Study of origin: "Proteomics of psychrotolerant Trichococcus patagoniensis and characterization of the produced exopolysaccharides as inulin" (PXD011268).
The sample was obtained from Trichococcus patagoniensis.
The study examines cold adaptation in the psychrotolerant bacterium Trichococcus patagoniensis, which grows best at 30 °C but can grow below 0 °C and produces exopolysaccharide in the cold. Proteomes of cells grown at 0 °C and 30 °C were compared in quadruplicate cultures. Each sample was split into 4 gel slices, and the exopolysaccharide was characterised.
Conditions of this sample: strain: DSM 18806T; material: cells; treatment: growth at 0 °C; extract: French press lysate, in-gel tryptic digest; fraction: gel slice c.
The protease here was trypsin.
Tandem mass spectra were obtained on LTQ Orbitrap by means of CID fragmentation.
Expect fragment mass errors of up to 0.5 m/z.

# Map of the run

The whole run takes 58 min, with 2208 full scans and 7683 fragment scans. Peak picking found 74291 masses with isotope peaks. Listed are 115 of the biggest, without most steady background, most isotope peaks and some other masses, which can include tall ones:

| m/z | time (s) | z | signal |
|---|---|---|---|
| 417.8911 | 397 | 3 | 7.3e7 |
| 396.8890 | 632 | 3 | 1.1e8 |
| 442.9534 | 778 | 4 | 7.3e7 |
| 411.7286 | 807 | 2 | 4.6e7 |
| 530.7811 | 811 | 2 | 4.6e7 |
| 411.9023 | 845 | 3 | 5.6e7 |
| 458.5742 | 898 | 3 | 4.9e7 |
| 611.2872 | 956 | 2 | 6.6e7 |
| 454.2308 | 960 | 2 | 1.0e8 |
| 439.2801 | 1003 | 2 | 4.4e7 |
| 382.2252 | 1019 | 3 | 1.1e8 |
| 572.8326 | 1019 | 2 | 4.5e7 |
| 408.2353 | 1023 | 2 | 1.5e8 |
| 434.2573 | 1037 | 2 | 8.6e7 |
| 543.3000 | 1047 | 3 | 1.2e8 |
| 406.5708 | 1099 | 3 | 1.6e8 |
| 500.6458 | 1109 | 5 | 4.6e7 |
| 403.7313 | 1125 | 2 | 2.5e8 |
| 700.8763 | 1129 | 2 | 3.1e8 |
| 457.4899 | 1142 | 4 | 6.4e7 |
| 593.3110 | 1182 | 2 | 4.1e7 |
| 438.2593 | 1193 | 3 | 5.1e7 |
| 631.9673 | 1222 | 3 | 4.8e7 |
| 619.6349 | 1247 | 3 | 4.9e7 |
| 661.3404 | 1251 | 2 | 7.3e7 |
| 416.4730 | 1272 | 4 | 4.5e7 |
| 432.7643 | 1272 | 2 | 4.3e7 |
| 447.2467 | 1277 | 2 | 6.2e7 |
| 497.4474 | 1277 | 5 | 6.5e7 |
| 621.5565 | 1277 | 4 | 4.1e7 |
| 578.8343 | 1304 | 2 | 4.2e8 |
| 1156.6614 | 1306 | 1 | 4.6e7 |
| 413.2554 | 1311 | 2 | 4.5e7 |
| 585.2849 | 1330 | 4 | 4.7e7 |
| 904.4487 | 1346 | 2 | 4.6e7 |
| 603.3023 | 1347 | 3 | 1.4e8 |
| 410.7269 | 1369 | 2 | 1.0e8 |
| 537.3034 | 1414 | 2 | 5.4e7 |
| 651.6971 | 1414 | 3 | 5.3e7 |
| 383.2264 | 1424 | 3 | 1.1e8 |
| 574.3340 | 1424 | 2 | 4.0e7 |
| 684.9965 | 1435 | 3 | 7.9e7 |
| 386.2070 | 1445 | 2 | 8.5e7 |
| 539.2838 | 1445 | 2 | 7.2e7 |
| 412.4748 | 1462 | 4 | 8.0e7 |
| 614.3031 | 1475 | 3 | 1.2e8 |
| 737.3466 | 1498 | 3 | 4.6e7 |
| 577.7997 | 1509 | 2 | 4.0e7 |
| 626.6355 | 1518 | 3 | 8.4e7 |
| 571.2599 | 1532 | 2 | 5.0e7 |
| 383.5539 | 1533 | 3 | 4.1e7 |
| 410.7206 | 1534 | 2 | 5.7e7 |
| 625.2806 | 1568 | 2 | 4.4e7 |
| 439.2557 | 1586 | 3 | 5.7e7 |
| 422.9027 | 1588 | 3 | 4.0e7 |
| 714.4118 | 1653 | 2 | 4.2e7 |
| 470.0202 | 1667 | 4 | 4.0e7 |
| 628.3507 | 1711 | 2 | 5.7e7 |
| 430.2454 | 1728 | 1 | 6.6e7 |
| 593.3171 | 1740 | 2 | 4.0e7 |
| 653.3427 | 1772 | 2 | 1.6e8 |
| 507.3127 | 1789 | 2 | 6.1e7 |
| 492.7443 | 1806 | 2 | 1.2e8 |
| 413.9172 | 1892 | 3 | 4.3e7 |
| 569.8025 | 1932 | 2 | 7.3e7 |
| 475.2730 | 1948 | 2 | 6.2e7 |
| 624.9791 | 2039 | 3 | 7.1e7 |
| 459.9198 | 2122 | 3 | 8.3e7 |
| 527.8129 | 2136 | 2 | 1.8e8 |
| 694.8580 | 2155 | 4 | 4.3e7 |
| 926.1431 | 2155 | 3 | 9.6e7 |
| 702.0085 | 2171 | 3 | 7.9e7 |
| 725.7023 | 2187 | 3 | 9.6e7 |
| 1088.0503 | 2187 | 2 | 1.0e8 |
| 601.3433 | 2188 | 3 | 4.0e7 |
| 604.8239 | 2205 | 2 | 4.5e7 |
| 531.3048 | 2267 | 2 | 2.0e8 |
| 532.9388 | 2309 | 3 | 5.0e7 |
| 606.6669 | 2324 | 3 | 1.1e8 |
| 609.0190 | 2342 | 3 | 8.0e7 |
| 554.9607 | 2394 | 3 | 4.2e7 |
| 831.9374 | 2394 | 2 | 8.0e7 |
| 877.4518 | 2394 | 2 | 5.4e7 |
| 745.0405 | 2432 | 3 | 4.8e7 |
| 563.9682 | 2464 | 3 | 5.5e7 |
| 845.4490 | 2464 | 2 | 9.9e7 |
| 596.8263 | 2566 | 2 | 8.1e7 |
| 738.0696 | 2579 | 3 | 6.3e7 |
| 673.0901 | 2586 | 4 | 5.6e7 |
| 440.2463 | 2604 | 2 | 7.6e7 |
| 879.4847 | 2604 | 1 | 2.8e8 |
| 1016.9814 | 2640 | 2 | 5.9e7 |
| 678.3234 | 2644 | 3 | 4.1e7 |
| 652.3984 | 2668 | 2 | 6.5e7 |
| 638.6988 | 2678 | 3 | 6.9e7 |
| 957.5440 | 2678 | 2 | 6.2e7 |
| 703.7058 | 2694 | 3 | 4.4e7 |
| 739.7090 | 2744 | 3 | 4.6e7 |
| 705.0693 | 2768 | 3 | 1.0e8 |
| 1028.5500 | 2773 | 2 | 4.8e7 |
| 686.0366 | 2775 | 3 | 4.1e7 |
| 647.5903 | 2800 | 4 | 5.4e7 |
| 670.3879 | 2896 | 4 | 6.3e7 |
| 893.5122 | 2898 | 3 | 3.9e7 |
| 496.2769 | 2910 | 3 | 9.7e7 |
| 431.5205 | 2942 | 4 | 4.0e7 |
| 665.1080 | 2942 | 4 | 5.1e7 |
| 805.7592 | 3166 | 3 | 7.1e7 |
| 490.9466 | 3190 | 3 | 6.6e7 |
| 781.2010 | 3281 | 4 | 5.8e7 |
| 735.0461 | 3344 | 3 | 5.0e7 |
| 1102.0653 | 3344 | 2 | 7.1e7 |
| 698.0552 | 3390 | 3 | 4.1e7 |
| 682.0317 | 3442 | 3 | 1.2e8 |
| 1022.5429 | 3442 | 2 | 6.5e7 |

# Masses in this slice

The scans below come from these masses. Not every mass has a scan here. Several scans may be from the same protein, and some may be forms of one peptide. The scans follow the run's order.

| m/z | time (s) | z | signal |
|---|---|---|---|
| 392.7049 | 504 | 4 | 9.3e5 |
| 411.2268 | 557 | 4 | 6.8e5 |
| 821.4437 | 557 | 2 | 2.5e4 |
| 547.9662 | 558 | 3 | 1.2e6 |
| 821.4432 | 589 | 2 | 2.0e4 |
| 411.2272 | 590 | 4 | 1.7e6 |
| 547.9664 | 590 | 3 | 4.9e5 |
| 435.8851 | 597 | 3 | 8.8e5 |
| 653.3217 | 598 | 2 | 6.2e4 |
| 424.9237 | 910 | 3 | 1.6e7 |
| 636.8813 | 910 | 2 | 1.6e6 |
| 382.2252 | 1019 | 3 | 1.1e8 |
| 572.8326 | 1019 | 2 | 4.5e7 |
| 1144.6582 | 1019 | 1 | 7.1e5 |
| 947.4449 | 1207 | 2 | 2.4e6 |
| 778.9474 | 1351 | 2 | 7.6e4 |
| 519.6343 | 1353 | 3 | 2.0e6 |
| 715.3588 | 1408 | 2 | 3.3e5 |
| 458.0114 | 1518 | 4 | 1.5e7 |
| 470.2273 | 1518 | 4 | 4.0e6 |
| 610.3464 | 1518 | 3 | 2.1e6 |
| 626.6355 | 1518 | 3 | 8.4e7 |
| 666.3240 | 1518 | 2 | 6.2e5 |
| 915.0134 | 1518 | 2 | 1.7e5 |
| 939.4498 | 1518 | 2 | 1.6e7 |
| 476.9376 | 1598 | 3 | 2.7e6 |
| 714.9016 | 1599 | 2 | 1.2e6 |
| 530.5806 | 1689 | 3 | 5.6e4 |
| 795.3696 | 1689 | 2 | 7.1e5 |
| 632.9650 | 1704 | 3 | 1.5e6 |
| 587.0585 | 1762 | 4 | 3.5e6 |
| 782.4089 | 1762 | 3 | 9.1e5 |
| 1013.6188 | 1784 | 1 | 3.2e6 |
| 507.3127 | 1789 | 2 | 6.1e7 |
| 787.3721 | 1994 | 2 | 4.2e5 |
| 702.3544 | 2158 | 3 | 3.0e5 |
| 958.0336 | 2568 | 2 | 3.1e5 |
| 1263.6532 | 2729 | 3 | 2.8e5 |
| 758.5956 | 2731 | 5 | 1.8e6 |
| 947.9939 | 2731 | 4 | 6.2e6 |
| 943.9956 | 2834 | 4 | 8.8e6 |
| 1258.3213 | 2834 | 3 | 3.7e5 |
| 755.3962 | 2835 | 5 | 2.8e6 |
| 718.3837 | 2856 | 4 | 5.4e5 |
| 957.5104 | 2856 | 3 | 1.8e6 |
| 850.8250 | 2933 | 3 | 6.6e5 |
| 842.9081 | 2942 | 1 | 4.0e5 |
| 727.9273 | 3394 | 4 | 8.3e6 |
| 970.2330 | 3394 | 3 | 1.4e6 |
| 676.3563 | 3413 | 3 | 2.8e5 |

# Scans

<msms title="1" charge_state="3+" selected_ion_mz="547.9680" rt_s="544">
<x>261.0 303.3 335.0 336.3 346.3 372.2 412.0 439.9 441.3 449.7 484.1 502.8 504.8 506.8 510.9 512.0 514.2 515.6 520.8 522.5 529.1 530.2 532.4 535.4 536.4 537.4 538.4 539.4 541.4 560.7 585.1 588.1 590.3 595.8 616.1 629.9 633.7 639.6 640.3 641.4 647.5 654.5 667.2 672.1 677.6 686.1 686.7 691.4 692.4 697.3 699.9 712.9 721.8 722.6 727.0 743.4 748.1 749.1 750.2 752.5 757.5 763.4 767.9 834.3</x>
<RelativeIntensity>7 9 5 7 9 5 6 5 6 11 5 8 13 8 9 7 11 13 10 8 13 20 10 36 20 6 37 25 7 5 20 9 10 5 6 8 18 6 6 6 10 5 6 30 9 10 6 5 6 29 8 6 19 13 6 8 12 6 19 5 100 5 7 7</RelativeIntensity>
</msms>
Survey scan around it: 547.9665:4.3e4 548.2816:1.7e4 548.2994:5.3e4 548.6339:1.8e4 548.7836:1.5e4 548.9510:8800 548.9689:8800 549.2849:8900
First choice: KAALKEEEASPQAAAK (high)
Peak labels:
ion	m/z
y(6)+	585.1
y(8)+	743.4
y(8)++	372.2
y(12)++	629.9
y(14)++	721.8
y(15)++	757.5
b(6)+	641.4
b(7)-H2O+	752.5
b(13)++ or y(13)-H2O++	677.6

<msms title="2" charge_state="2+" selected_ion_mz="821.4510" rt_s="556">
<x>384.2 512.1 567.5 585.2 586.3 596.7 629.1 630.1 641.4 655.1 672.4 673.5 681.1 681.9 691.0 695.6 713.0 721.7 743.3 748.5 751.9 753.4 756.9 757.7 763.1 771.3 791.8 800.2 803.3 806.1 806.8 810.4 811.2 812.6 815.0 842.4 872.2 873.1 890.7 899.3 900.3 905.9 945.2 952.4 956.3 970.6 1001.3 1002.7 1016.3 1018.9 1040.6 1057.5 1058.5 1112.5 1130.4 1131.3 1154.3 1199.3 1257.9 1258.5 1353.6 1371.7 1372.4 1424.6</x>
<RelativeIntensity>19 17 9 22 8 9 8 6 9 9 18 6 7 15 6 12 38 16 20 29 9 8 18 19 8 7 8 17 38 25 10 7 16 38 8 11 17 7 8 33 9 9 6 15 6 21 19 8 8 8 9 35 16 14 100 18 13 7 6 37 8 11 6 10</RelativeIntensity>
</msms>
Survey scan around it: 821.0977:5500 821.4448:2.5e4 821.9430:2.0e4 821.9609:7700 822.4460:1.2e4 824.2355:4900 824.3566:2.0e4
Same neutral mass as scan 1, at another charge and at about the same time. The peaks in common include scan 1's b(6)+, y(6)+, y(8)+ and y(14)++.
First choice: KAALKEEEASPQAAAK (high)
Peak labels:
ion	m/z
y(6)+	585.2
y(7)+	672.4
y(8)+	743.3
y(9)+	872.2
y(10)+	1001.3
y(11)+	1130.4
y(12)+	1258.5
y(13)+	1371.7
y(14)++	721.7
b(4)+	384.2
b(5)+	512.1
b(6)+	641.4
b(8)+	899.3
b(9)+	970.6
b(10)+	1057.5
b(13)+	1353.6
b(14)+	1424.6
y(11)-H2O+	1112.5
b(7)-NH3+	753.4
b(9)-H2O+	952.4
b(14)++ or y(14)-H2O++	713.0
b(15)++ or y(15)-H2O++	748.5
prec-H2O++	812.6
y(6)+ isotope	586.3
y(7)+ isotope	673.5
y(9)+ isotope	873.1
b(8)+ isotope	900.3
b(10)+ isotope	1058.5
y(11)+ isotope	1131.3

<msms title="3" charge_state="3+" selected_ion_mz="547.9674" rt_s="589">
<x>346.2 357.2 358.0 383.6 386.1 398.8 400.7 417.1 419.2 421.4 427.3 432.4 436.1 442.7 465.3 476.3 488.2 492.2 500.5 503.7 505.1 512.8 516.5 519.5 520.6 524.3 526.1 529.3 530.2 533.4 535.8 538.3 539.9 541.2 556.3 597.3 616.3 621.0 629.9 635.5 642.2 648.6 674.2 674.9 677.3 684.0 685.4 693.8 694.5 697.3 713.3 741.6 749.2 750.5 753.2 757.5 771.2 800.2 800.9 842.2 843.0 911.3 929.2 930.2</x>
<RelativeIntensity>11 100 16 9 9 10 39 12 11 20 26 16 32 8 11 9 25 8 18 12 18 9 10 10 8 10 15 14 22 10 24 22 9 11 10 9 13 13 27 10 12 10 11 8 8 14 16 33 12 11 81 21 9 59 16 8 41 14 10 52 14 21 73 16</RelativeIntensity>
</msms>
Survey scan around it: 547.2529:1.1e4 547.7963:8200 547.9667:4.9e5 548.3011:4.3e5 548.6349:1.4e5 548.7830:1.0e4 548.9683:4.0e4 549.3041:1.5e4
First choice: AALKEEEASPQAAAKK (high)
Peak labels:
ion	m/z
y(3)+	346.2
y(4)+	417.1
y(5)+	488.2
y(6)+	616.3
y(7)+	713.3
y(7)++	357.2
y(8)+	800.2
y(8)++	400.7
y(9)++	436.1
y(12)++	629.9
y(13)++	693.8
y(14)++	750.5
b(6)+	642.2
b(7)+	771.2
b(7)++	386.1
b(8)+	842.2
b(9)+	929.2
b(9)++	465.3
b(13)++	648.6
b(7)-H2O+	753.2
y(10)++ or y(14)+++	500.5
b(8)+ isotope	843.0
b(9)+ isotope	930.2

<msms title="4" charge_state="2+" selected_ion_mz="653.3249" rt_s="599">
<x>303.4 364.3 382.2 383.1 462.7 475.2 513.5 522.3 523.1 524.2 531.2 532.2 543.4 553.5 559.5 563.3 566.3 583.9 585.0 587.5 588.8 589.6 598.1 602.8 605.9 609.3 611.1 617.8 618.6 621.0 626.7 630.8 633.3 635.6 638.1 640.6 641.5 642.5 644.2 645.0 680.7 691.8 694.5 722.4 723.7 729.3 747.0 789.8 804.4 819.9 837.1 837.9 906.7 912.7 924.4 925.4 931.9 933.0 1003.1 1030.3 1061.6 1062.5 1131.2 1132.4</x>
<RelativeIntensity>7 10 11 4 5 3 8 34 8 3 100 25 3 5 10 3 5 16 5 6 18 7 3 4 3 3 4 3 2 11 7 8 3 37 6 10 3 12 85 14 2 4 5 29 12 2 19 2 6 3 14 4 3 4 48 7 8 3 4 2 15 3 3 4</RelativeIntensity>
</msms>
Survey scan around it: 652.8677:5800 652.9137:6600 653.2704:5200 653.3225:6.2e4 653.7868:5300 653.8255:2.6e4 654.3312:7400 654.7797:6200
First choice: MLHSDYGKAQR (high)
Peak labels:
ion	m/z
y(5)+	559.5
y(6)+	722.4
y(7)+	837.1
y(8)+	924.4
y(9)+	1061.6
y(9)++	531.2
b(3)+	382.2
b(6)+	747.0
b(7)+	804.4
y(9)-H2O++	522.3
b(3)-H2O+	364.3
b(6)-H2O+	729.3
prec-H2O++	644.2
b(3)+ isotope	383.1
y(7)+ isotope	837.9
y(8)+ isotope	925.4
y(9)+ isotope	1062.5

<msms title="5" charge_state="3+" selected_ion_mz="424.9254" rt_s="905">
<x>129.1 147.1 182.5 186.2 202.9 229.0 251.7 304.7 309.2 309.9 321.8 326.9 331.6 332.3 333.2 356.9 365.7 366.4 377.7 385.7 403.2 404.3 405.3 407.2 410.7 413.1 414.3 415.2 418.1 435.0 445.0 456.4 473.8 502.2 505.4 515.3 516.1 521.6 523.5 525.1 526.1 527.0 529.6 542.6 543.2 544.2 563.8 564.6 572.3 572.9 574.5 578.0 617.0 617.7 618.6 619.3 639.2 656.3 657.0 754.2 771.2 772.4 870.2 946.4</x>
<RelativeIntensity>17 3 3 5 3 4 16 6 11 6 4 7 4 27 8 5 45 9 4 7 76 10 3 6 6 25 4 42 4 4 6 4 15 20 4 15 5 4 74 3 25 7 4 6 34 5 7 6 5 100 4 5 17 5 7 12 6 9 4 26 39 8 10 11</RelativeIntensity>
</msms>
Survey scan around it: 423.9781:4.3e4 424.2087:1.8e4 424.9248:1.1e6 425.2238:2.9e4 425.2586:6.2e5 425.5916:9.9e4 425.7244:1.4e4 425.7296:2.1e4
First choice: KVVTDLDVAGKK (high)
Peak labels:
ion	m/z
y(1)+	147.1
y(4)+	403.2
y(5)+	502.2
y(5)++	251.7
y(7)++	365.7
y(9)+	946.4
y(9)++	473.8
y(10)++	523.5
y(11)++	572.9
b(5)+	543.2
b(6)+	656.3
b(7)+	771.2
b(5)-NH3+	526.1
y(6)++ or b(3)-H2O+	309.2
y(4)+ isotope	404.3
b(5)-NH3+ isotope	527.0
b(5)+ isotope	544.2
b(7)+ isotope	772.4

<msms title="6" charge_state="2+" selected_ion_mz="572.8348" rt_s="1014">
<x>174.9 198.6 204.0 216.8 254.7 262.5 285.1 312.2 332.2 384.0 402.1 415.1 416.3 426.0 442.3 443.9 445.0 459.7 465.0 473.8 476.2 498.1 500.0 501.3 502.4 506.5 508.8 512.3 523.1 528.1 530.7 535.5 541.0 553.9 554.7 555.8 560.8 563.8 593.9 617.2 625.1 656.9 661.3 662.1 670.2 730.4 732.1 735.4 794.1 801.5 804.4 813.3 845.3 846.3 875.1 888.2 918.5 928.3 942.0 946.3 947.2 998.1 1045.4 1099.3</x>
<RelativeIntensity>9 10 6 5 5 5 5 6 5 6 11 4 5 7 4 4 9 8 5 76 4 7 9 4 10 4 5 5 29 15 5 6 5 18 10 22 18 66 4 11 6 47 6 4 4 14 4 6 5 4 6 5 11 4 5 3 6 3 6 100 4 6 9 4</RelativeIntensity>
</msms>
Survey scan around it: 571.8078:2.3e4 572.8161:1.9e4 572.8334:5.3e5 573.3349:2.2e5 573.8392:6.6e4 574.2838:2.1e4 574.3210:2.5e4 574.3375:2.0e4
Against scan 5, this peptide measures about 128.10 Da lighter. The peaks in common include scan 5's y(5)+, y(9)+, y(9)++ and y(10)++. Shifted by that mass: scan 5's b(5)+ to 415.1 (b(4)+ here), b(6)+ to 528.1 (b(5)+ here).
First choice: VVTDLDVAGKK (high)
Peak labels:
ion	m/z
y(3)+	332.2
y(5)+	502.4
y(6)+	617.2
y(7)+	730.4
y(8)+	845.3
y(9)+	946.3
y(9)++	473.8
y(10)+	1045.4
y(10)++	523.1
b(4)+	415.1
b(5)+	528.1
b(8)+	813.3
y(9)-H2O+	928.3
b(6)-H2O+	625.1
a(5)+ or b(10)++	500.0
prec-H2O++	563.8
y(8)+ isotope	846.3
y(9)+ isotope	947.2

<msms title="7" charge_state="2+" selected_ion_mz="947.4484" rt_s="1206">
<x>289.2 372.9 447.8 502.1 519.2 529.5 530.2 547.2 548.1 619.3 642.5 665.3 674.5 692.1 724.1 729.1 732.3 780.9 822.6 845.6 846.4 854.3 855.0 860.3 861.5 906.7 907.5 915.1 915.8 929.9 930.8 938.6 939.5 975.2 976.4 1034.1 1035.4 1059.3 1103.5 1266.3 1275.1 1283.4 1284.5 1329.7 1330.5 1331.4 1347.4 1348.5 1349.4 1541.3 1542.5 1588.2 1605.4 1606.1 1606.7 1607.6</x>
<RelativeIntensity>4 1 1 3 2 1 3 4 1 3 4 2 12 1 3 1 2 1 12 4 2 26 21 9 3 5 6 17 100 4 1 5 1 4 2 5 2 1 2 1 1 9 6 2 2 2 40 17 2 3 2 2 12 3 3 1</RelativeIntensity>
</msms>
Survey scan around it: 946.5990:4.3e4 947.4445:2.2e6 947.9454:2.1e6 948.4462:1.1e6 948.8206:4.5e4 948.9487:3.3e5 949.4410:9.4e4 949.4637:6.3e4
First choice: ADFNVPM(ox)KDGAITNDNR (high)
Peak labels:
ion	m/z
y(2)+	289.2
y(5)+	619.3
y(6)+	732.3
y(8)+	860.3
y(9)+	975.2
y(12)+	1347.4
y(12)++	674.5
y(13)++	724.1
y(15)++	854.3
b(5)+	547.2
b(9)+	1034.1
b(15)+	1605.4
y(12)-H2O+	1329.7
y(12)-NH3+	1330.5
b(5)-NH3+	530.2
b(5)+ isotope	548.1
y(8)+ isotope	861.5
y(9)+ isotope	976.4
y(12)-NH3+ isotope	1331.4
y(12)+ isotope	1348.5

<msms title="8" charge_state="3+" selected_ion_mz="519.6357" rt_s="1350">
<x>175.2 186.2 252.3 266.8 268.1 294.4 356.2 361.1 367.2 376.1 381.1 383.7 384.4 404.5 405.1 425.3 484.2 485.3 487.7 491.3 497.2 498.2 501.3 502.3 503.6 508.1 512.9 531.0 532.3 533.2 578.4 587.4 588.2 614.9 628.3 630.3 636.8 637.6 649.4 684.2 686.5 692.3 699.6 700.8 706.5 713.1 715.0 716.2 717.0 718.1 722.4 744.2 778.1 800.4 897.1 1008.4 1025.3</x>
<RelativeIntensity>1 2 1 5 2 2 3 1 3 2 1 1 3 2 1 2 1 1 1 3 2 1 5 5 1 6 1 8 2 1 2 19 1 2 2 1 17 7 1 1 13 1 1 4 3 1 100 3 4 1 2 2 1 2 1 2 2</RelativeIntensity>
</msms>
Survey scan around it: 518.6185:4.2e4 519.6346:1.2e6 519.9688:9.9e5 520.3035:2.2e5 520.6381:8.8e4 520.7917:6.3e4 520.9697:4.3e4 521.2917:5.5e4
First choice: KGVVLSLVNDRNSR (high)
Peak labels:
ion	m/z
y(3)+	376.1
y(4)+	532.3
y(4)++	266.8
y(9)++	531.0
y(10)++	587.4
y(11)++	636.8
y(12)++	686.5
y(13)++	715.0
b(4)+	384.4
b(3)-NH3+	268.1
b(4)-NH3+	367.2
y(4)+ isotope	533.2

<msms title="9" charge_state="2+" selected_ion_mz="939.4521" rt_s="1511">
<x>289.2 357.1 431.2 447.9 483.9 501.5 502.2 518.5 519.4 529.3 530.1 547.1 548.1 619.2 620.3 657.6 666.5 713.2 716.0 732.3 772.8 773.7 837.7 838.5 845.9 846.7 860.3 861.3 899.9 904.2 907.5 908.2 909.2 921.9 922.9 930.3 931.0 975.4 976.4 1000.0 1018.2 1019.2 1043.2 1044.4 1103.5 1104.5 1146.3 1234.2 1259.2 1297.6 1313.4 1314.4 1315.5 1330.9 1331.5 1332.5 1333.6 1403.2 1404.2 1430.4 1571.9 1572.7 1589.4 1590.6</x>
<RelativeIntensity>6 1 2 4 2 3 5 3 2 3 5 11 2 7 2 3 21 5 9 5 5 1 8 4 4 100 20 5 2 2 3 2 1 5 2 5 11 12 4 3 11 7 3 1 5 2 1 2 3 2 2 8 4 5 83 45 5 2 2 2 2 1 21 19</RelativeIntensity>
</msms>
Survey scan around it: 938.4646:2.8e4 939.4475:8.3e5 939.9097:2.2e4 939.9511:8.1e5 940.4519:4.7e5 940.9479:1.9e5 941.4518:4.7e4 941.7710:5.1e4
Compared with scan 7, this peptide measures about 15.99 Da lighter. The peaks in common include scan 7's b(5)+, y(2)+, y(5)+, y(6)+, y(8)+ and y(9)+. Shifted by that mass, divided by the ion's charge: that scan's y(12)+ to 1331.5, y(12)++ to 666.5, y(13)++ to 716.0, y(15)++ to 846.7.
First choice: ADFNVPMKDGAITNDNR (high)
Peak labels:
ion	m/z
y(2)+	289.2
y(5)+	619.2
y(6)+	732.3
y(8)+	860.3
y(9)+	975.4
y(10)+	1103.5
y(12)+	1331.5
y(12)++	666.5
y(13)++	716.0
y(14)++	772.8
y(15)++	846.7
b(5)+	547.1
b(5)-NH3+	530.1
prec-H2O++	930.3
b(5)+ isotope	548.1
y(5)+ isotope	620.3
y(8)+ isotope	861.3
y(9)+ isotope	976.4
y(10)+ isotope	1104.5
y(12)+ isotope	1332.5

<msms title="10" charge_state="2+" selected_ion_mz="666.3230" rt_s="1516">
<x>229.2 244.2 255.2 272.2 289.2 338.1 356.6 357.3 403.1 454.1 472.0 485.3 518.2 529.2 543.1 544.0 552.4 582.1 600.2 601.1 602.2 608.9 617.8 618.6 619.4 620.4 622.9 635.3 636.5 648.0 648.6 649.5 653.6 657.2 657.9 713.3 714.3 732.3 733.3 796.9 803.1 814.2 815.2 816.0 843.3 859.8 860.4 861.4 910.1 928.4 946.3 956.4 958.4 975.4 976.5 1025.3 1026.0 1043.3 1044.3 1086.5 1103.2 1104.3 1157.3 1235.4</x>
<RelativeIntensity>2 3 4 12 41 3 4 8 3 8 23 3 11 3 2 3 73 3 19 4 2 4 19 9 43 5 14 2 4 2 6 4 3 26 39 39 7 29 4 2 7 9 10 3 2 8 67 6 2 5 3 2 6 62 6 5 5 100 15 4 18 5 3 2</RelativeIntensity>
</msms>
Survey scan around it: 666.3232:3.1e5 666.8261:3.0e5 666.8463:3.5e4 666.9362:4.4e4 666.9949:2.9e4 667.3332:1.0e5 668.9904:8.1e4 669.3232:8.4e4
Against scan 9, the neutral mass is about 546.26 Da lighter. The two peak together, so the shorter may have broken off the longer in the ion source. Shared peaks include that scan's y(2)+, y(5)+, y(6)+, y(8)+, y(9)+ and y(10)+.
First choice: PMKDGAITNDNR (high)
Peak labels:
ion	m/z
y(2)+	289.2
y(4)+	518.2
y(5)+	619.4
y(6)+	732.3
y(8)+	860.4
y(9)+	975.4
y(10)+	1103.2
y(10)++	552.4
y(11)++	617.8
b(2)+	229.2
b(4)+	472.0
b(5)+	529.2
b(6)+	600.2
b(7)+	713.3
b(8)+	814.2
b(9)+	928.4
b(10)+	1043.3
b(11)+	1157.3
y(8)-NH3+	843.3
y(9)-NH3+	958.4
y(10)-NH3+	1086.5
b(4)-H2O+	454.1
b(6)-H2O+	582.1
b(10)-H2O+	1025.3
b(3)+ or b(7)++	357.3
prec-H2O++	657.2
b(6)+ isotope	601.1
y(5)+ isotope	620.4
y(6)+ isotope	733.3
y(8)+ isotope	861.4
y(9)+ isotope	976.5
b(10)+ isotope	1044.3
y(10)+ isotope	1104.3

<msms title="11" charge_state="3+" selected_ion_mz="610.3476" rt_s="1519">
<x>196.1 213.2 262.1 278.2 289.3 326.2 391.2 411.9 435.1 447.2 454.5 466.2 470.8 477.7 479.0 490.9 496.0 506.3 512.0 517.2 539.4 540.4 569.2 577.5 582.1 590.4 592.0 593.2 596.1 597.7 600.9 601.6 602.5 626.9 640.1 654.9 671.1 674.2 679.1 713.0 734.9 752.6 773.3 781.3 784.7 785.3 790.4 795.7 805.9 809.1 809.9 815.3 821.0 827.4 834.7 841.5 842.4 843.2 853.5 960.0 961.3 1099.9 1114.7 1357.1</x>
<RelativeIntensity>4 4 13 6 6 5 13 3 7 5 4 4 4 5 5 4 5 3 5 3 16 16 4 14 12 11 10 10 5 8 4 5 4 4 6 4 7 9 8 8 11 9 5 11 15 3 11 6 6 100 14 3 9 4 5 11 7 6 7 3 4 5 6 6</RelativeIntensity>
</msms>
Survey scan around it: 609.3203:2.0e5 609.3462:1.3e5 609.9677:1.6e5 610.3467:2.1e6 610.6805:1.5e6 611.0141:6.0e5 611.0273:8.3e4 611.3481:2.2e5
First choice: VILFSHLGKVKTDEDK (high)
Peak labels:
ion	m/z
y(2)+	262.1
y(3)+	391.2
y(4)+	506.3
y(12)++	679.1
y(13)++	752.6
y(14)++	809.1
y(15)+++	577.5
b(2)+	213.2
b(3)+	326.2
b(14)++	784.7

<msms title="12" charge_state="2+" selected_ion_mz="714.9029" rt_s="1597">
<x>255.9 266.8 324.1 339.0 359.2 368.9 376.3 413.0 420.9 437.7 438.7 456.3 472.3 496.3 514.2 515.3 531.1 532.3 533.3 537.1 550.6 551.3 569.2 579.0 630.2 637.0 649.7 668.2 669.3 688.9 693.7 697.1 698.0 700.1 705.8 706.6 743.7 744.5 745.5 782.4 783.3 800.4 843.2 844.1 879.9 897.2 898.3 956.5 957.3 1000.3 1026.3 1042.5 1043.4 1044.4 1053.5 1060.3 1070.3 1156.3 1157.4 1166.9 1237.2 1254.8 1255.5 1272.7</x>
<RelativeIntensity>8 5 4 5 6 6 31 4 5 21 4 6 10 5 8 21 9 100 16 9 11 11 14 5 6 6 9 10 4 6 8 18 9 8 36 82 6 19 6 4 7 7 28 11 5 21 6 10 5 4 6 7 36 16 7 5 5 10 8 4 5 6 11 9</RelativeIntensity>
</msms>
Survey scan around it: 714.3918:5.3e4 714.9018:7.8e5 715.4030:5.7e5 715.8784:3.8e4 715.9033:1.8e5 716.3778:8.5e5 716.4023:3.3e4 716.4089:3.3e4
Relative to scan 8, this peptide measures about 128.09 Da lighter. Recurring here: that scan's y(3)+, y(4)+, y(9)++ and y(11)++. Moved by the same mass: that scan's b(4)+ to 255.9 (b(3)+ here).
First choice: GVVLSLVNDRNSR (high)
Peak labels:
ion	m/z
y(3)+	376.3
y(4)+	532.3
y(9)+	1060.3
y(9)++	531.1
y(11)+	1272.7
y(11)++	637.0
b(3)+	255.9
b(5)+	456.3
b(6)+	569.2
b(7)+	668.2
b(8)+	782.4
b(9)+	897.2
b(10)+	1053.5
y(3)-NH3+	359.2
y(4)-H2O+	514.2
y(4)-NH3+	515.3
y(5)-NH3+	630.2
y(8)-NH3+	956.5
y(9)-H2O+	1042.5
y(9)-NH3+	1043.4
b(6)-H2O+	551.3
prec-H2O++	705.8
y(4)+ isotope	533.3
b(7)+ isotope	669.3
b(9)+ isotope	898.3
y(8)-NH3+ isotope	957.3
y(9)-NH3+ isotope	1044.4

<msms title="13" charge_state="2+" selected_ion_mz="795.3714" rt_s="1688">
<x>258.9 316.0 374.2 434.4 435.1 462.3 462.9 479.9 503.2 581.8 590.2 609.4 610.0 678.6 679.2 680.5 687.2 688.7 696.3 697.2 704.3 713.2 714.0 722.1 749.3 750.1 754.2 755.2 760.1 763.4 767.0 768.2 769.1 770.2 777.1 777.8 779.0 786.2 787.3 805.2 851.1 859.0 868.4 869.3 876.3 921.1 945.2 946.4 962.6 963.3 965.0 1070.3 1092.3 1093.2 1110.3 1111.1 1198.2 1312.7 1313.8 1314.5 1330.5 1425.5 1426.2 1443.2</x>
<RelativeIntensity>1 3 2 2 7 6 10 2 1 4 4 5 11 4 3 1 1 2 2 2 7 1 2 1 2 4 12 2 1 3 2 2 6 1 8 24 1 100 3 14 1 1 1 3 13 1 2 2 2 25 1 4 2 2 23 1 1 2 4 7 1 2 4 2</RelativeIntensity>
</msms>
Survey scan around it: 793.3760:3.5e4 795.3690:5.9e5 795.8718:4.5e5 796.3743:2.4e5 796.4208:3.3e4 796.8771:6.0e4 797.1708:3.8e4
First choice: QM(ox)GFFSATNSENLK (high)
Peak labels:
ion	m/z
y(5)+	590.2
y(6)+	704.3
y(7)+	805.2
y(8)+	876.3
y(9)+	963.3
y(10)+	1110.3
y(12)+	1314.5
y(9)-H2O+	945.2
y(9)-NH3+	946.4
y(10)-NH3+	1093.2
b(3)-NH3+	316.0
b(4)-NH3+	462.9
b(5)-NH3+	610.0
b(6)-H2O+	696.3
b(7)-NH3+	768.2
b(8)-NH3+	869.3
b(10)-NH3+	1070.3
prec-H2O++	786.2
y(10)+ isotope	1111.1

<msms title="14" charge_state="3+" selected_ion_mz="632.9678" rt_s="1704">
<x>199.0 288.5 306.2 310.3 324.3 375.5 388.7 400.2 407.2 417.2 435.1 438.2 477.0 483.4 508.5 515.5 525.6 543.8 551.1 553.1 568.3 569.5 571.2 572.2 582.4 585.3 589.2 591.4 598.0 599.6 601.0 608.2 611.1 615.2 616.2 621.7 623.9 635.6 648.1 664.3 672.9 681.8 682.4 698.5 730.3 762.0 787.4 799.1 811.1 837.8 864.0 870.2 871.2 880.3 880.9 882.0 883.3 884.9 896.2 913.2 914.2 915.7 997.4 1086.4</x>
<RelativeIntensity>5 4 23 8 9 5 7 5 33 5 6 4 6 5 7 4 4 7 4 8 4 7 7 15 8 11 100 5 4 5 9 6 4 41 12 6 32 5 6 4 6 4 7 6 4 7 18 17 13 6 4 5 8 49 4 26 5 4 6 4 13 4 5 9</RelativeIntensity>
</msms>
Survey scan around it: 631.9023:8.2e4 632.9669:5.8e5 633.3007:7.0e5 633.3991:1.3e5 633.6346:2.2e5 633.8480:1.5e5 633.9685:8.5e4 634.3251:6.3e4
First choice: HWNDEEATDTLFYKK (high)
Peak labels:
ion	m/z
y(4)+	585.3
y(6)+	799.1
y(7)+	914.2
y(9)+	1086.4
y(9)++	543.8
y(10)++	608.2
y(11)++	672.9
y(13)++	787.4
y(14)++	880.3
b(4)+	553.1
b(6)+	811.1
b(7)+	882.0

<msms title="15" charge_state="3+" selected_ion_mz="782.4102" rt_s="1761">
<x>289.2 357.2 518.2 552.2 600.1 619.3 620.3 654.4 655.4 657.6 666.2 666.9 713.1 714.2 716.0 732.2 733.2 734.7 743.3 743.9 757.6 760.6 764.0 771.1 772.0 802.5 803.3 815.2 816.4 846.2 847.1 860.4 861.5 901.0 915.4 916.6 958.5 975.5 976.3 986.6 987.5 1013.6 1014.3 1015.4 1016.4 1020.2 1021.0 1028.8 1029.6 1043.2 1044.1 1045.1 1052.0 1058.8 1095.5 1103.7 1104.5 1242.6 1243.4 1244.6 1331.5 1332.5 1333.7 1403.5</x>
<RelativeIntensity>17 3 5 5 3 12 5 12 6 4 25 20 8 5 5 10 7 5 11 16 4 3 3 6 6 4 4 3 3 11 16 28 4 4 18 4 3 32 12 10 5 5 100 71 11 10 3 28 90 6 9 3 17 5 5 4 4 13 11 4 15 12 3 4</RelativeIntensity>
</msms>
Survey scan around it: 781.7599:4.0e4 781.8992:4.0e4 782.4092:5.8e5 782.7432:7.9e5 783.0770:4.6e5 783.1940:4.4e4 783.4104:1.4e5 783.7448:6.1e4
Against scan 9, this peptide measures about 467.32 Da heavier. Shared peaks include that scan's y(5)+, y(6)+, y(8)+, y(9)+, y(12)+, y(12)++, y(13)++ and y(15)++. Moved by the same mass: scan 9's b(5)+ to 1014.3 (b(9)+ here).
First choice: VLVRADFNVPMKDGAITNDNR (high)
Peak labels:
ion	m/z
y(2)+	289.2
y(4)+	518.2
y(5)+	619.3
y(6)+	732.2
y(8)+	860.4
y(9)+	975.5
y(10)++	552.2
y(12)+	1331.5
y(12)++	666.2
y(13)++	716.0
y(15)++	846.2
b(6)+	654.4
b(8)+	915.4
b(9)+	1014.3
b(11)+	1242.6
b(13)++	743.3
b(19)++	1028.8
b(19)-H2O++	1020.2
a(9)+	986.6
y(5)+ isotope	620.3
b(6)+ isotope	655.4
y(8)+ isotope	861.5
b(8)+ isotope	916.6
y(9)+ isotope	976.3
b(9)+ isotope	1015.4
b(11)+ isotope	1243.4
y(12)+ isotope	1332.5

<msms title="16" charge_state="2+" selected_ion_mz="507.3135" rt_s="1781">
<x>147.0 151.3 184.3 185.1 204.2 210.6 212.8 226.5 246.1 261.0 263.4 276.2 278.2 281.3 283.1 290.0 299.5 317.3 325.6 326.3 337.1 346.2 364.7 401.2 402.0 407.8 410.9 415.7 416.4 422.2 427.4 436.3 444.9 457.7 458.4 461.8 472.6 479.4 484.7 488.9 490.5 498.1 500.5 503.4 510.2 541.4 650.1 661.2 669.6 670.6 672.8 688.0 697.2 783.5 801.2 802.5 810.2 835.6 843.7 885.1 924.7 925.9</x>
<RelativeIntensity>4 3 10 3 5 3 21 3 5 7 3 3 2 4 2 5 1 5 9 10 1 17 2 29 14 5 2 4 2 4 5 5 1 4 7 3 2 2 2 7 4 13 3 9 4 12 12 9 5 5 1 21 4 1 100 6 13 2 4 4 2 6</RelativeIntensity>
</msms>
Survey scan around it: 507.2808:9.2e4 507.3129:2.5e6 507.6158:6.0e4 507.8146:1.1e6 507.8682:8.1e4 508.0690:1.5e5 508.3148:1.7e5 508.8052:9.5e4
Against scan 11, this peptide measures about 815.41 Da lighter. Recurring here: that scan's b(2)+ and b(3)+. Shifted by that mass, divided by the ion's charge: that scan's y(14)++ to 401.2 (y(7)++ here).
First choice: VILFSHLGK (high)
Peak labels:
ion	m/z
y(1)+	147.0
y(5)+	541.4
y(6)+	688.0
y(7)+	801.2
y(7)++	401.2
y(8)++	457.7
b(2)+	212.8
b(3)+	326.3
b(6)+	697.2
b(7)+	810.2
prec-H2O++	498.1

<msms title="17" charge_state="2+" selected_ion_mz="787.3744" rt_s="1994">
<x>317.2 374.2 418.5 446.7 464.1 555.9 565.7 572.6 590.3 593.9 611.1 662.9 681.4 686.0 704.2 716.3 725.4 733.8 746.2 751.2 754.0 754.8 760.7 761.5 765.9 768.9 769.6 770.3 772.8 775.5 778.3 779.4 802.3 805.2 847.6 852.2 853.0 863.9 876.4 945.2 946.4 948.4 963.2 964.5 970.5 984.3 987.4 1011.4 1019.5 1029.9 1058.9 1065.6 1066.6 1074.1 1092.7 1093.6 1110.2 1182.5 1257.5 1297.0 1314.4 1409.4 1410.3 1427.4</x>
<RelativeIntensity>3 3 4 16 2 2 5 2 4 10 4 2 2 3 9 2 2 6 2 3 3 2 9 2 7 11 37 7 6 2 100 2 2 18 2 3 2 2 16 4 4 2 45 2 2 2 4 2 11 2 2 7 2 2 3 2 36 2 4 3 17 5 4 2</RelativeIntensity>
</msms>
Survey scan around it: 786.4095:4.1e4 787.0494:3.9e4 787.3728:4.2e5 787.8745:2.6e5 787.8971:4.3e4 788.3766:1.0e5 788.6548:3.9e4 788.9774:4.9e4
Compared with scan 13, this peptide measures about 15.99 Da lighter. The peaks in common include scan 13's y(5)+, y(6)+, y(7)+, y(8)+, y(9)+ and y(10)+.
First choice: QMGFFSATNSENLK (high)
Peak labels:
ion	m/z
y(3)+	374.2
y(5)+	590.3
y(6)+	704.2
y(7)+	805.2
y(8)+	876.4
y(9)+	963.2
y(10)+	1110.2
y(11)+	1257.5
b(4)+	464.1
b(5)+	611.1
b(7)+	768.9
b(9)+	984.3
y(9)-H2O+	945.2
y(9)-NH3+	946.4
b(4)-NH3+	446.7
b(5)-NH3+	593.9
b(7)-H2O+	751.2
b(8)-H2O+	852.2
b(11)-H2O+	1182.5
b(13)-H2O+	1409.4
b(12)+ or y(12)+	1314.4
prec-H2O++	778.3

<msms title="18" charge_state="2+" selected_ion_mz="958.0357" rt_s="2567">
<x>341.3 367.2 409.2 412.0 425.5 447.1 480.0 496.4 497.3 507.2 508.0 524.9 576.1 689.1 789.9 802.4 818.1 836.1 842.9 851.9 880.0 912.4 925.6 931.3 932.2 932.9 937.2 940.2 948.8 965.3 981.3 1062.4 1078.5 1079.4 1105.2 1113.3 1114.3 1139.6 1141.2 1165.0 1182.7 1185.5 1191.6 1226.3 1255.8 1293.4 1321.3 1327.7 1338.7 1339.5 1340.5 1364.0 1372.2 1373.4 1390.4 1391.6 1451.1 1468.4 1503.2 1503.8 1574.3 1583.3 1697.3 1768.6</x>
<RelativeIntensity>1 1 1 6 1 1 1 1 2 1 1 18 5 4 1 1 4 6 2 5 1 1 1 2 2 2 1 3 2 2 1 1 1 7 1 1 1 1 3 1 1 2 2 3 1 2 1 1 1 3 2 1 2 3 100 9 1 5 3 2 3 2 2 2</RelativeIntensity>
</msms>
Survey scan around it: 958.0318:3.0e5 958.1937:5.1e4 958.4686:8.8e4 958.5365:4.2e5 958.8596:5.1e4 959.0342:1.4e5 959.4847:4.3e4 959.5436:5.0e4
First choice: IVQALPTINYLIENN(deam)AK (low); IVQALPTINYLIEN(deam)NAK (low)
Peak labels, assuming the first:
ion	m/z
y(5)+	576.1
y(6)+	689.1
y(9)+	1079.4
y(12)+	1390.4
y(15)++	851.9
b(4)+	412.0
b(5)+	524.9
b(8)+	836.1
b(11)+	1226.3
b(12)+	1339.5
b(13)+	1468.4
b(16)+	1768.6
y(12)-NH3+	1373.4
b(8)-H2O+	818.1
prec-H2O++	948.8
b(12)+ isotope	1340.5
y(12)+ isotope	1391.6

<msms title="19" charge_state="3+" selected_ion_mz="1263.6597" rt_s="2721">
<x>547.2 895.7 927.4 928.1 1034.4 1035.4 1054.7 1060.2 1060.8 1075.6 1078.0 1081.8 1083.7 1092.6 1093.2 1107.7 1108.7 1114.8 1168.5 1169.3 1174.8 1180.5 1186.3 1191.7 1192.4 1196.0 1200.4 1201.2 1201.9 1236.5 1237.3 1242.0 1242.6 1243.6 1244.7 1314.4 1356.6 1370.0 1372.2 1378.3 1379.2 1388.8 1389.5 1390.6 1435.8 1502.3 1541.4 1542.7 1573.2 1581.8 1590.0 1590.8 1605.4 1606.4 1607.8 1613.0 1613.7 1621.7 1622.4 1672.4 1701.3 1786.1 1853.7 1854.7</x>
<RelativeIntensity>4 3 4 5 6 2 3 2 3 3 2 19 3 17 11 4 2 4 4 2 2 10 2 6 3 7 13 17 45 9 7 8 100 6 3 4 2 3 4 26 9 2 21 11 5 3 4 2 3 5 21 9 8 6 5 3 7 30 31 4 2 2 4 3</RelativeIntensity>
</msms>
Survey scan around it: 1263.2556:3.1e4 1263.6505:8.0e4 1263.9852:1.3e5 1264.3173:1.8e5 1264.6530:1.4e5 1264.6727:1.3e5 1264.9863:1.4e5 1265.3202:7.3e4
Relative to scan 7, this peptide measures about 1895.08 Da heavier. Shared peaks include that scan's b(5)+, b(9)+ and b(15)+. Moved by the same mass, divided by the ion's charge: that scan's y(12)++ to 1621.7 (y(29)++ here).
First choice: ADFNVPM(ox)KDGAITNDNRIVQALPTINYLIENNAK (fairly high)
Peak labels:
ion	m/z
y(12)+	1389.5
y(19)++	1092.6
y(23)++	1314.4
y(25)++	1378.3
y(26)++	1435.8
y(28)++	1573.2
y(29)++	1621.7
y(29)+++	1081.8
y(32)+++	1201.9
b(5)+	547.2
b(9)+	1034.4
b(15)+	1605.4
b(22)++	1200.4
b(29)++	1607.8
b(30)++	1672.4
b(9)+ isotope	1035.4
y(12)+ isotope	1390.6
b(15)+ isotope	1606.4

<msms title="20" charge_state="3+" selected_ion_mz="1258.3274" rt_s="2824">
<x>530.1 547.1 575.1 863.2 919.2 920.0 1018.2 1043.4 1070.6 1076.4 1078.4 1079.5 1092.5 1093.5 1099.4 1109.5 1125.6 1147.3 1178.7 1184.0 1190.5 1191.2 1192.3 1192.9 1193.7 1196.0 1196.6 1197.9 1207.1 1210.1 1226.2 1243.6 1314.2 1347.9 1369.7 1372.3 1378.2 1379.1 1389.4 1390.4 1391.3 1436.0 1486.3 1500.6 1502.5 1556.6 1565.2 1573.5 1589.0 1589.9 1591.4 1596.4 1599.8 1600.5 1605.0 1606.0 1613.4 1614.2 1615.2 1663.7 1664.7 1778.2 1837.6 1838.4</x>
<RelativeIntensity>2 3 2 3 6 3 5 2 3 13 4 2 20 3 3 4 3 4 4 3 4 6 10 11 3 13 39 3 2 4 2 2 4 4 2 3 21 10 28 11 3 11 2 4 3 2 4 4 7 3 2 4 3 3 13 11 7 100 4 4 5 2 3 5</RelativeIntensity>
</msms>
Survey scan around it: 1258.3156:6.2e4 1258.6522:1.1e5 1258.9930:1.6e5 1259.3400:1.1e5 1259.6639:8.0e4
Compared with scan 19, this peptide measures about 16.00 Da lighter. Shared peaks include scan 19's b(5)+, y(12)+, y(19)++, y(23)++, y(25)++ and y(26)++. Shifted by that mass, divided by the ion's charge: that scan's b(9)+ to 1018.2, b(29)++ to 1599.8, y(28)++ to 1565.2, y(29)++ to 1614.2, y(29)+++ to 1076.4.
First choice: ADFNVPMKDGAITNDNRIVQALPTINYLIENNAK (high)
Peak labels:
ion	m/z
y(5)+	575.1
y(9)+	1078.4
y(12)+	1389.4
y(13)+	1502.5
y(14)+	1573.5
y(19)++	1092.5
y(21)++	1207.1
y(23)++	1314.2
y(25)++	1378.2
y(26)++	1436.0
y(28)++	1565.2
y(29)++	1614.2
y(29)+++	1076.4
y(32)+++	1196.6
b(5)+	547.1
b(9)+	1018.2
b(22)++	1192.9
b(25)++	1347.9
b(29)++	1599.8
b(32)++	1778.2
y(29)-H2O++ or y(29)-NH3++	1605.0
y(9)+ isotope	1079.5
y(12)+ isotope	1390.4

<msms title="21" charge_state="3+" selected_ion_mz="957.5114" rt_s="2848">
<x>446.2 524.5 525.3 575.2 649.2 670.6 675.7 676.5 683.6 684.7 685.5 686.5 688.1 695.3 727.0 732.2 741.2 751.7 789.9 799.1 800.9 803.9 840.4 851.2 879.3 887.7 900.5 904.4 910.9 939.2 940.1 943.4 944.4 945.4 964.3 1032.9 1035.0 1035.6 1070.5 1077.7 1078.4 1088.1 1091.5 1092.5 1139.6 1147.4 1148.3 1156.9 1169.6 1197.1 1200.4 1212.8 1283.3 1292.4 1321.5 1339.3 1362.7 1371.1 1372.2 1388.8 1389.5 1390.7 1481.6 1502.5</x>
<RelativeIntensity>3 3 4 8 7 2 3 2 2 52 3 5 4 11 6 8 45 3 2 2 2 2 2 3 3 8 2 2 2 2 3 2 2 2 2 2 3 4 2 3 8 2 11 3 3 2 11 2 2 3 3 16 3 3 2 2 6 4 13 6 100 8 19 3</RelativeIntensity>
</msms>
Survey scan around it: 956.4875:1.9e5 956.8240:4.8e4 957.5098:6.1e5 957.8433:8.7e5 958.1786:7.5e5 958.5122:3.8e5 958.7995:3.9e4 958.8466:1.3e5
Compared with scan 20, this peptide measures about 902.45 Da lighter. Recurring here: scan 20's y(5)+, y(9)+ and y(12)+. Shifted by that mass, divided by the ion's charge: scan 20's b(22)++ to 741.2 (b(14)++ here), b(29)++ to 1148.3 (b(21)++ here).
First choice: DGAITNDNRIVQALPTINYLIENNAK (high)
Peak labels:
ion	m/z
y(4)+	446.2
y(5)+	575.2
y(6)+	688.1
y(8)+	964.3
y(9)+	1078.4
y(11)+	1292.4
y(12)+	1389.5
y(12)++	695.3
y(13)++	751.7
b(13)++	684.7
b(14)+	1481.6
b(14)++	741.2
b(15)++	789.9
b(16)++	840.4
b(21)++	1148.3
b(22)++	1212.8
b(25)++	1362.7
b(9)-H2O+	939.2
b(17)-H2O++	887.7

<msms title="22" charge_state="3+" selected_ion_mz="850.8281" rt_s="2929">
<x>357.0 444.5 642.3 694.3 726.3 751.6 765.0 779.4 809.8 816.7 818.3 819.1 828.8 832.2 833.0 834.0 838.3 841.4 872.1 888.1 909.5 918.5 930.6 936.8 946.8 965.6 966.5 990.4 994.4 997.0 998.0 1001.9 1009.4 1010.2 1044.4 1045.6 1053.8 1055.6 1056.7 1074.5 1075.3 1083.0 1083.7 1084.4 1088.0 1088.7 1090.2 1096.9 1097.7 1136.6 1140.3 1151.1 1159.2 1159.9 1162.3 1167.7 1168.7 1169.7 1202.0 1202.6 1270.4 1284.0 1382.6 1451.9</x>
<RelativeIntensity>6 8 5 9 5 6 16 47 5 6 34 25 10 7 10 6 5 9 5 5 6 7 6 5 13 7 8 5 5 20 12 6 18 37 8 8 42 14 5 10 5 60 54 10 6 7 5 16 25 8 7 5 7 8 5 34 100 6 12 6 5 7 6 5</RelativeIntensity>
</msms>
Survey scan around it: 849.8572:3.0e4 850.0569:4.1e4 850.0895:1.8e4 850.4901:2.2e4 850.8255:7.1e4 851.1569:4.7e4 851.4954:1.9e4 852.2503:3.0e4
First choice: TLGLFSNIRPIAVSDSIAHLSPLK via the M+1 peak (fairly high); TLGLFSN(deam)IRPIAVSDSIAHLSPLK (very low)
Peak labels, assuming the first:
ion	m/z
y(6)+	694.3
y(9)+	965.6
y(11)+	1167.7
y(19)++	1009.4
y(20)++	1083.0
y(22)+++	779.4
b(12)++	642.3
b(19)++	997.0
b(20)++	1053.8
b(21)++	1096.9
b(23)++	1202.0
b(22)-H2O++	1136.6
a(8)+	818.3
y(20)-NH3++ or y(20)-H2O++	1074.5

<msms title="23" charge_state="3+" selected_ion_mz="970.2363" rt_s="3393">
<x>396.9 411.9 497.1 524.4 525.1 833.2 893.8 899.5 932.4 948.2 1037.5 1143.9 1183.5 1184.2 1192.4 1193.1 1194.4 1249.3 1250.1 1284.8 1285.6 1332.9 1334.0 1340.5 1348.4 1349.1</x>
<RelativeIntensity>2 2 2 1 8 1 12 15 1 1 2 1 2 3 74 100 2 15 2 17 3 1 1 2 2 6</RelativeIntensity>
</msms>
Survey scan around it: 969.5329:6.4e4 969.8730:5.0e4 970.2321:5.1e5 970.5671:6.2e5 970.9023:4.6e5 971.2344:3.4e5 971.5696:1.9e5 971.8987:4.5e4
First choice: IVQALPTINYLIENNAKVILFSHLGK (fairly high)
Peak labels:
ion	m/z
y(21)++	1193.1
y(22)++	1249.3
y(23)++	1284.8
y(24)++	1349.1
y(24)+++	899.5
y(21)-H2O++	1183.5
y(24)-H2O+++	893.8

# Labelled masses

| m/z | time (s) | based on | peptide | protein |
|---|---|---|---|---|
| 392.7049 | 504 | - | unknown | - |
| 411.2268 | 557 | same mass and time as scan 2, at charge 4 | KAALKEEEASPQAAAK | Superfamily II DNA/RNA helicase (A0A2T5IJX8) |
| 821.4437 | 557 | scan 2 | KAALKEEEASPQAAAK | Superfamily II DNA/RNA helicase (A0A2T5IJX8) |
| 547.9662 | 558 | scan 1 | KAALKEEEASPQAAAK | Superfamily II DNA/RNA helicase (A0A2T5IJX8) |
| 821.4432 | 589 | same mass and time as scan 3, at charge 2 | AALKEEEASPQAAAKK | Superfamily II DNA/RNA helicase (A0A2T5IJX8) |
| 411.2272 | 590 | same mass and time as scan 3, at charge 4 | AALKEEEASPQAAAKK | Superfamily II DNA/RNA helicase (A0A2T5IJX8) |
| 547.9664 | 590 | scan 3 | AALKEEEASPQAAAKK | Superfamily II DNA/RNA helicase (A0A2T5IJX8) |
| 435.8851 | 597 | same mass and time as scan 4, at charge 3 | MLHSDYGKAQR | Superfamily II DNA/RNA helicase (A0A2T5IJX8) |
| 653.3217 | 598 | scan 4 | MLHSDYGKAQR | Superfamily II DNA/RNA helicase (A0A2T5IJX8) |
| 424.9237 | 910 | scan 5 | KVVTDLDVAGKK | pgk |
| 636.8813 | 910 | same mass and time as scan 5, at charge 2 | KVVTDLDVAGKK | pgk |
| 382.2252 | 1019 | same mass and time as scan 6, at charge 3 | VVTDLDVAGKK | pgk |
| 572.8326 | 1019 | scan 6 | VVTDLDVAGKK | pgk |
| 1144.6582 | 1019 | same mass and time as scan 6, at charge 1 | VVTDLDVAGKK | pgk |
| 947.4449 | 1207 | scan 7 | ADFNVPM(ox)KDGAITNDNR | pgk |
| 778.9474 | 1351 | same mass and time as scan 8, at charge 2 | KGVVLSLVNDRNSR | Superfamily II DNA/RNA helicase (A0A2T5IJX8) |
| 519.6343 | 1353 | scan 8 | KGVVLSLVNDRNSR | Superfamily II DNA/RNA helicase (A0A2T5IJX8) |
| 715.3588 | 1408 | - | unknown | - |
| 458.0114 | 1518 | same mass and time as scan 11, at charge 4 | VILFSHLGKVKTDEDK | pgk |
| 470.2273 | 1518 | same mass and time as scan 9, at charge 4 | ADFNVPMKDGAITNDNR | pgk |
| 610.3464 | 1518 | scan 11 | VILFSHLGKVKTDEDK | pgk |
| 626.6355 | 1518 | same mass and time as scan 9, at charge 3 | ADFNVPMKDGAITNDNR | pgk |
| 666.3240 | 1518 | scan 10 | PMKDGAITNDNR | pgk |
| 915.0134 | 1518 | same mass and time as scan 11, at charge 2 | VILFSHLGKVKTDEDK | pgk |
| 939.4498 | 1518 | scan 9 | ADFNVPMKDGAITNDNR | pgk |
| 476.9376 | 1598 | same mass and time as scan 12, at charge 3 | GVVLSLVNDRNSR | Superfamily II DNA/RNA helicase (A0A2T5IJX8) |
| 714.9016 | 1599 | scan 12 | GVVLSLVNDRNSR | Superfamily II DNA/RNA helicase (A0A2T5IJX8) |
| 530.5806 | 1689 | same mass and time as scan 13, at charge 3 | QM(ox)GFFSATNSENLK | Superfamily II DNA/RNA helicase (A0A2T5IJX8) |
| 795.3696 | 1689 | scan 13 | QM(ox)GFFSATNSENLK | Superfamily II DNA/RNA helicase (A0A2T5IJX8) |
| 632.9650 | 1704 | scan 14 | HWNDEEATDTLFYKK | leuB |
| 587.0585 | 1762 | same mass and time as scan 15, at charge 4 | VLVRADFNVPMKDGAITNDNR | pgk |
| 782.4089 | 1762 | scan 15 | VLVRADFNVPMKDGAITNDNR | pgk |
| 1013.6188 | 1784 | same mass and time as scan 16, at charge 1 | VILFSHLGK | pgk |
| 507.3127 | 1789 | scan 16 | VILFSHLGK | pgk |
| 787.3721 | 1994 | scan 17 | QMGFFSATNSENLK | Superfamily II DNA/RNA helicase (A0A2T5IJX8) |
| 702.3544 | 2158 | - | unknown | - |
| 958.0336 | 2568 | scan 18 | IVQALPTINYLIENN(deam)AK (site uncertain) | pgk |
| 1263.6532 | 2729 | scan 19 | ADFNVPM(ox)KDGAITNDNRIVQALPTINYLIENNAK | pgk |
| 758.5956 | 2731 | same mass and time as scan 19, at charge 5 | ADFNVPM(ox)KDGAITNDNRIVQALPTINYLIENNAK | pgk |
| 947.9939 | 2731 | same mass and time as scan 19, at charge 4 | ADFNVPM(ox)KDGAITNDNRIVQALPTINYLIENNAK | pgk |
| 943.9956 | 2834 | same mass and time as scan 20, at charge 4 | ADFNVPMKDGAITNDNRIVQALPTINYLIENNAK | pgk |
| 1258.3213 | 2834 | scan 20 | ADFNVPMKDGAITNDNRIVQALPTINYLIENNAK | pgk |
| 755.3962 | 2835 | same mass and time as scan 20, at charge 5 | ADFNVPMKDGAITNDNRIVQALPTINYLIENNAK | pgk |
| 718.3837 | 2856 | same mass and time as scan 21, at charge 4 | DGAITNDNRIVQALPTINYLIENNAK | pgk |
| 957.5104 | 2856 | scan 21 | DGAITNDNRIVQALPTINYLIENNAK | pgk |
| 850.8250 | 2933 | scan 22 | TLGLFSNIRPIAVSDSIAHLSPLK via the M+1 peak | leuB |
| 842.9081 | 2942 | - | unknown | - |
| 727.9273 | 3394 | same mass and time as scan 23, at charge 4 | IVQALPTINYLIENNAKVILFSHLGK | pgk |
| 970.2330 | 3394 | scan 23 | IVQALPTINYLIENNAKVILFSHLGK | pgk |
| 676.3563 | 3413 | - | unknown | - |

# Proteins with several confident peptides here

- Scans 1, 2, 3, 4, 8, 12, 13 and 17: 6 peptides of Superfamily II DNA/RNA helicase (C8U37_11046, A0A2T5IJX8). These scans cover residues 173-186, 264-274, 332-345 and 397-413 of its 440 residues.
- Scans 5, 6, 7, 9, 10, 11, 15, 16, 18, 19, 20, 21 and 23: 11 peptides of Phosphoglycerate kinase (pgk, A0A2T5IN96). These scans cover residues 4-69 of its 396 residues.
- Scans 14 and 22: 2 peptides of 3-isopropylmalate dehydrogenase (leuB, A0A2T5IAW4). These scans cover residues 96-119 and 145-159 of its 348 residues.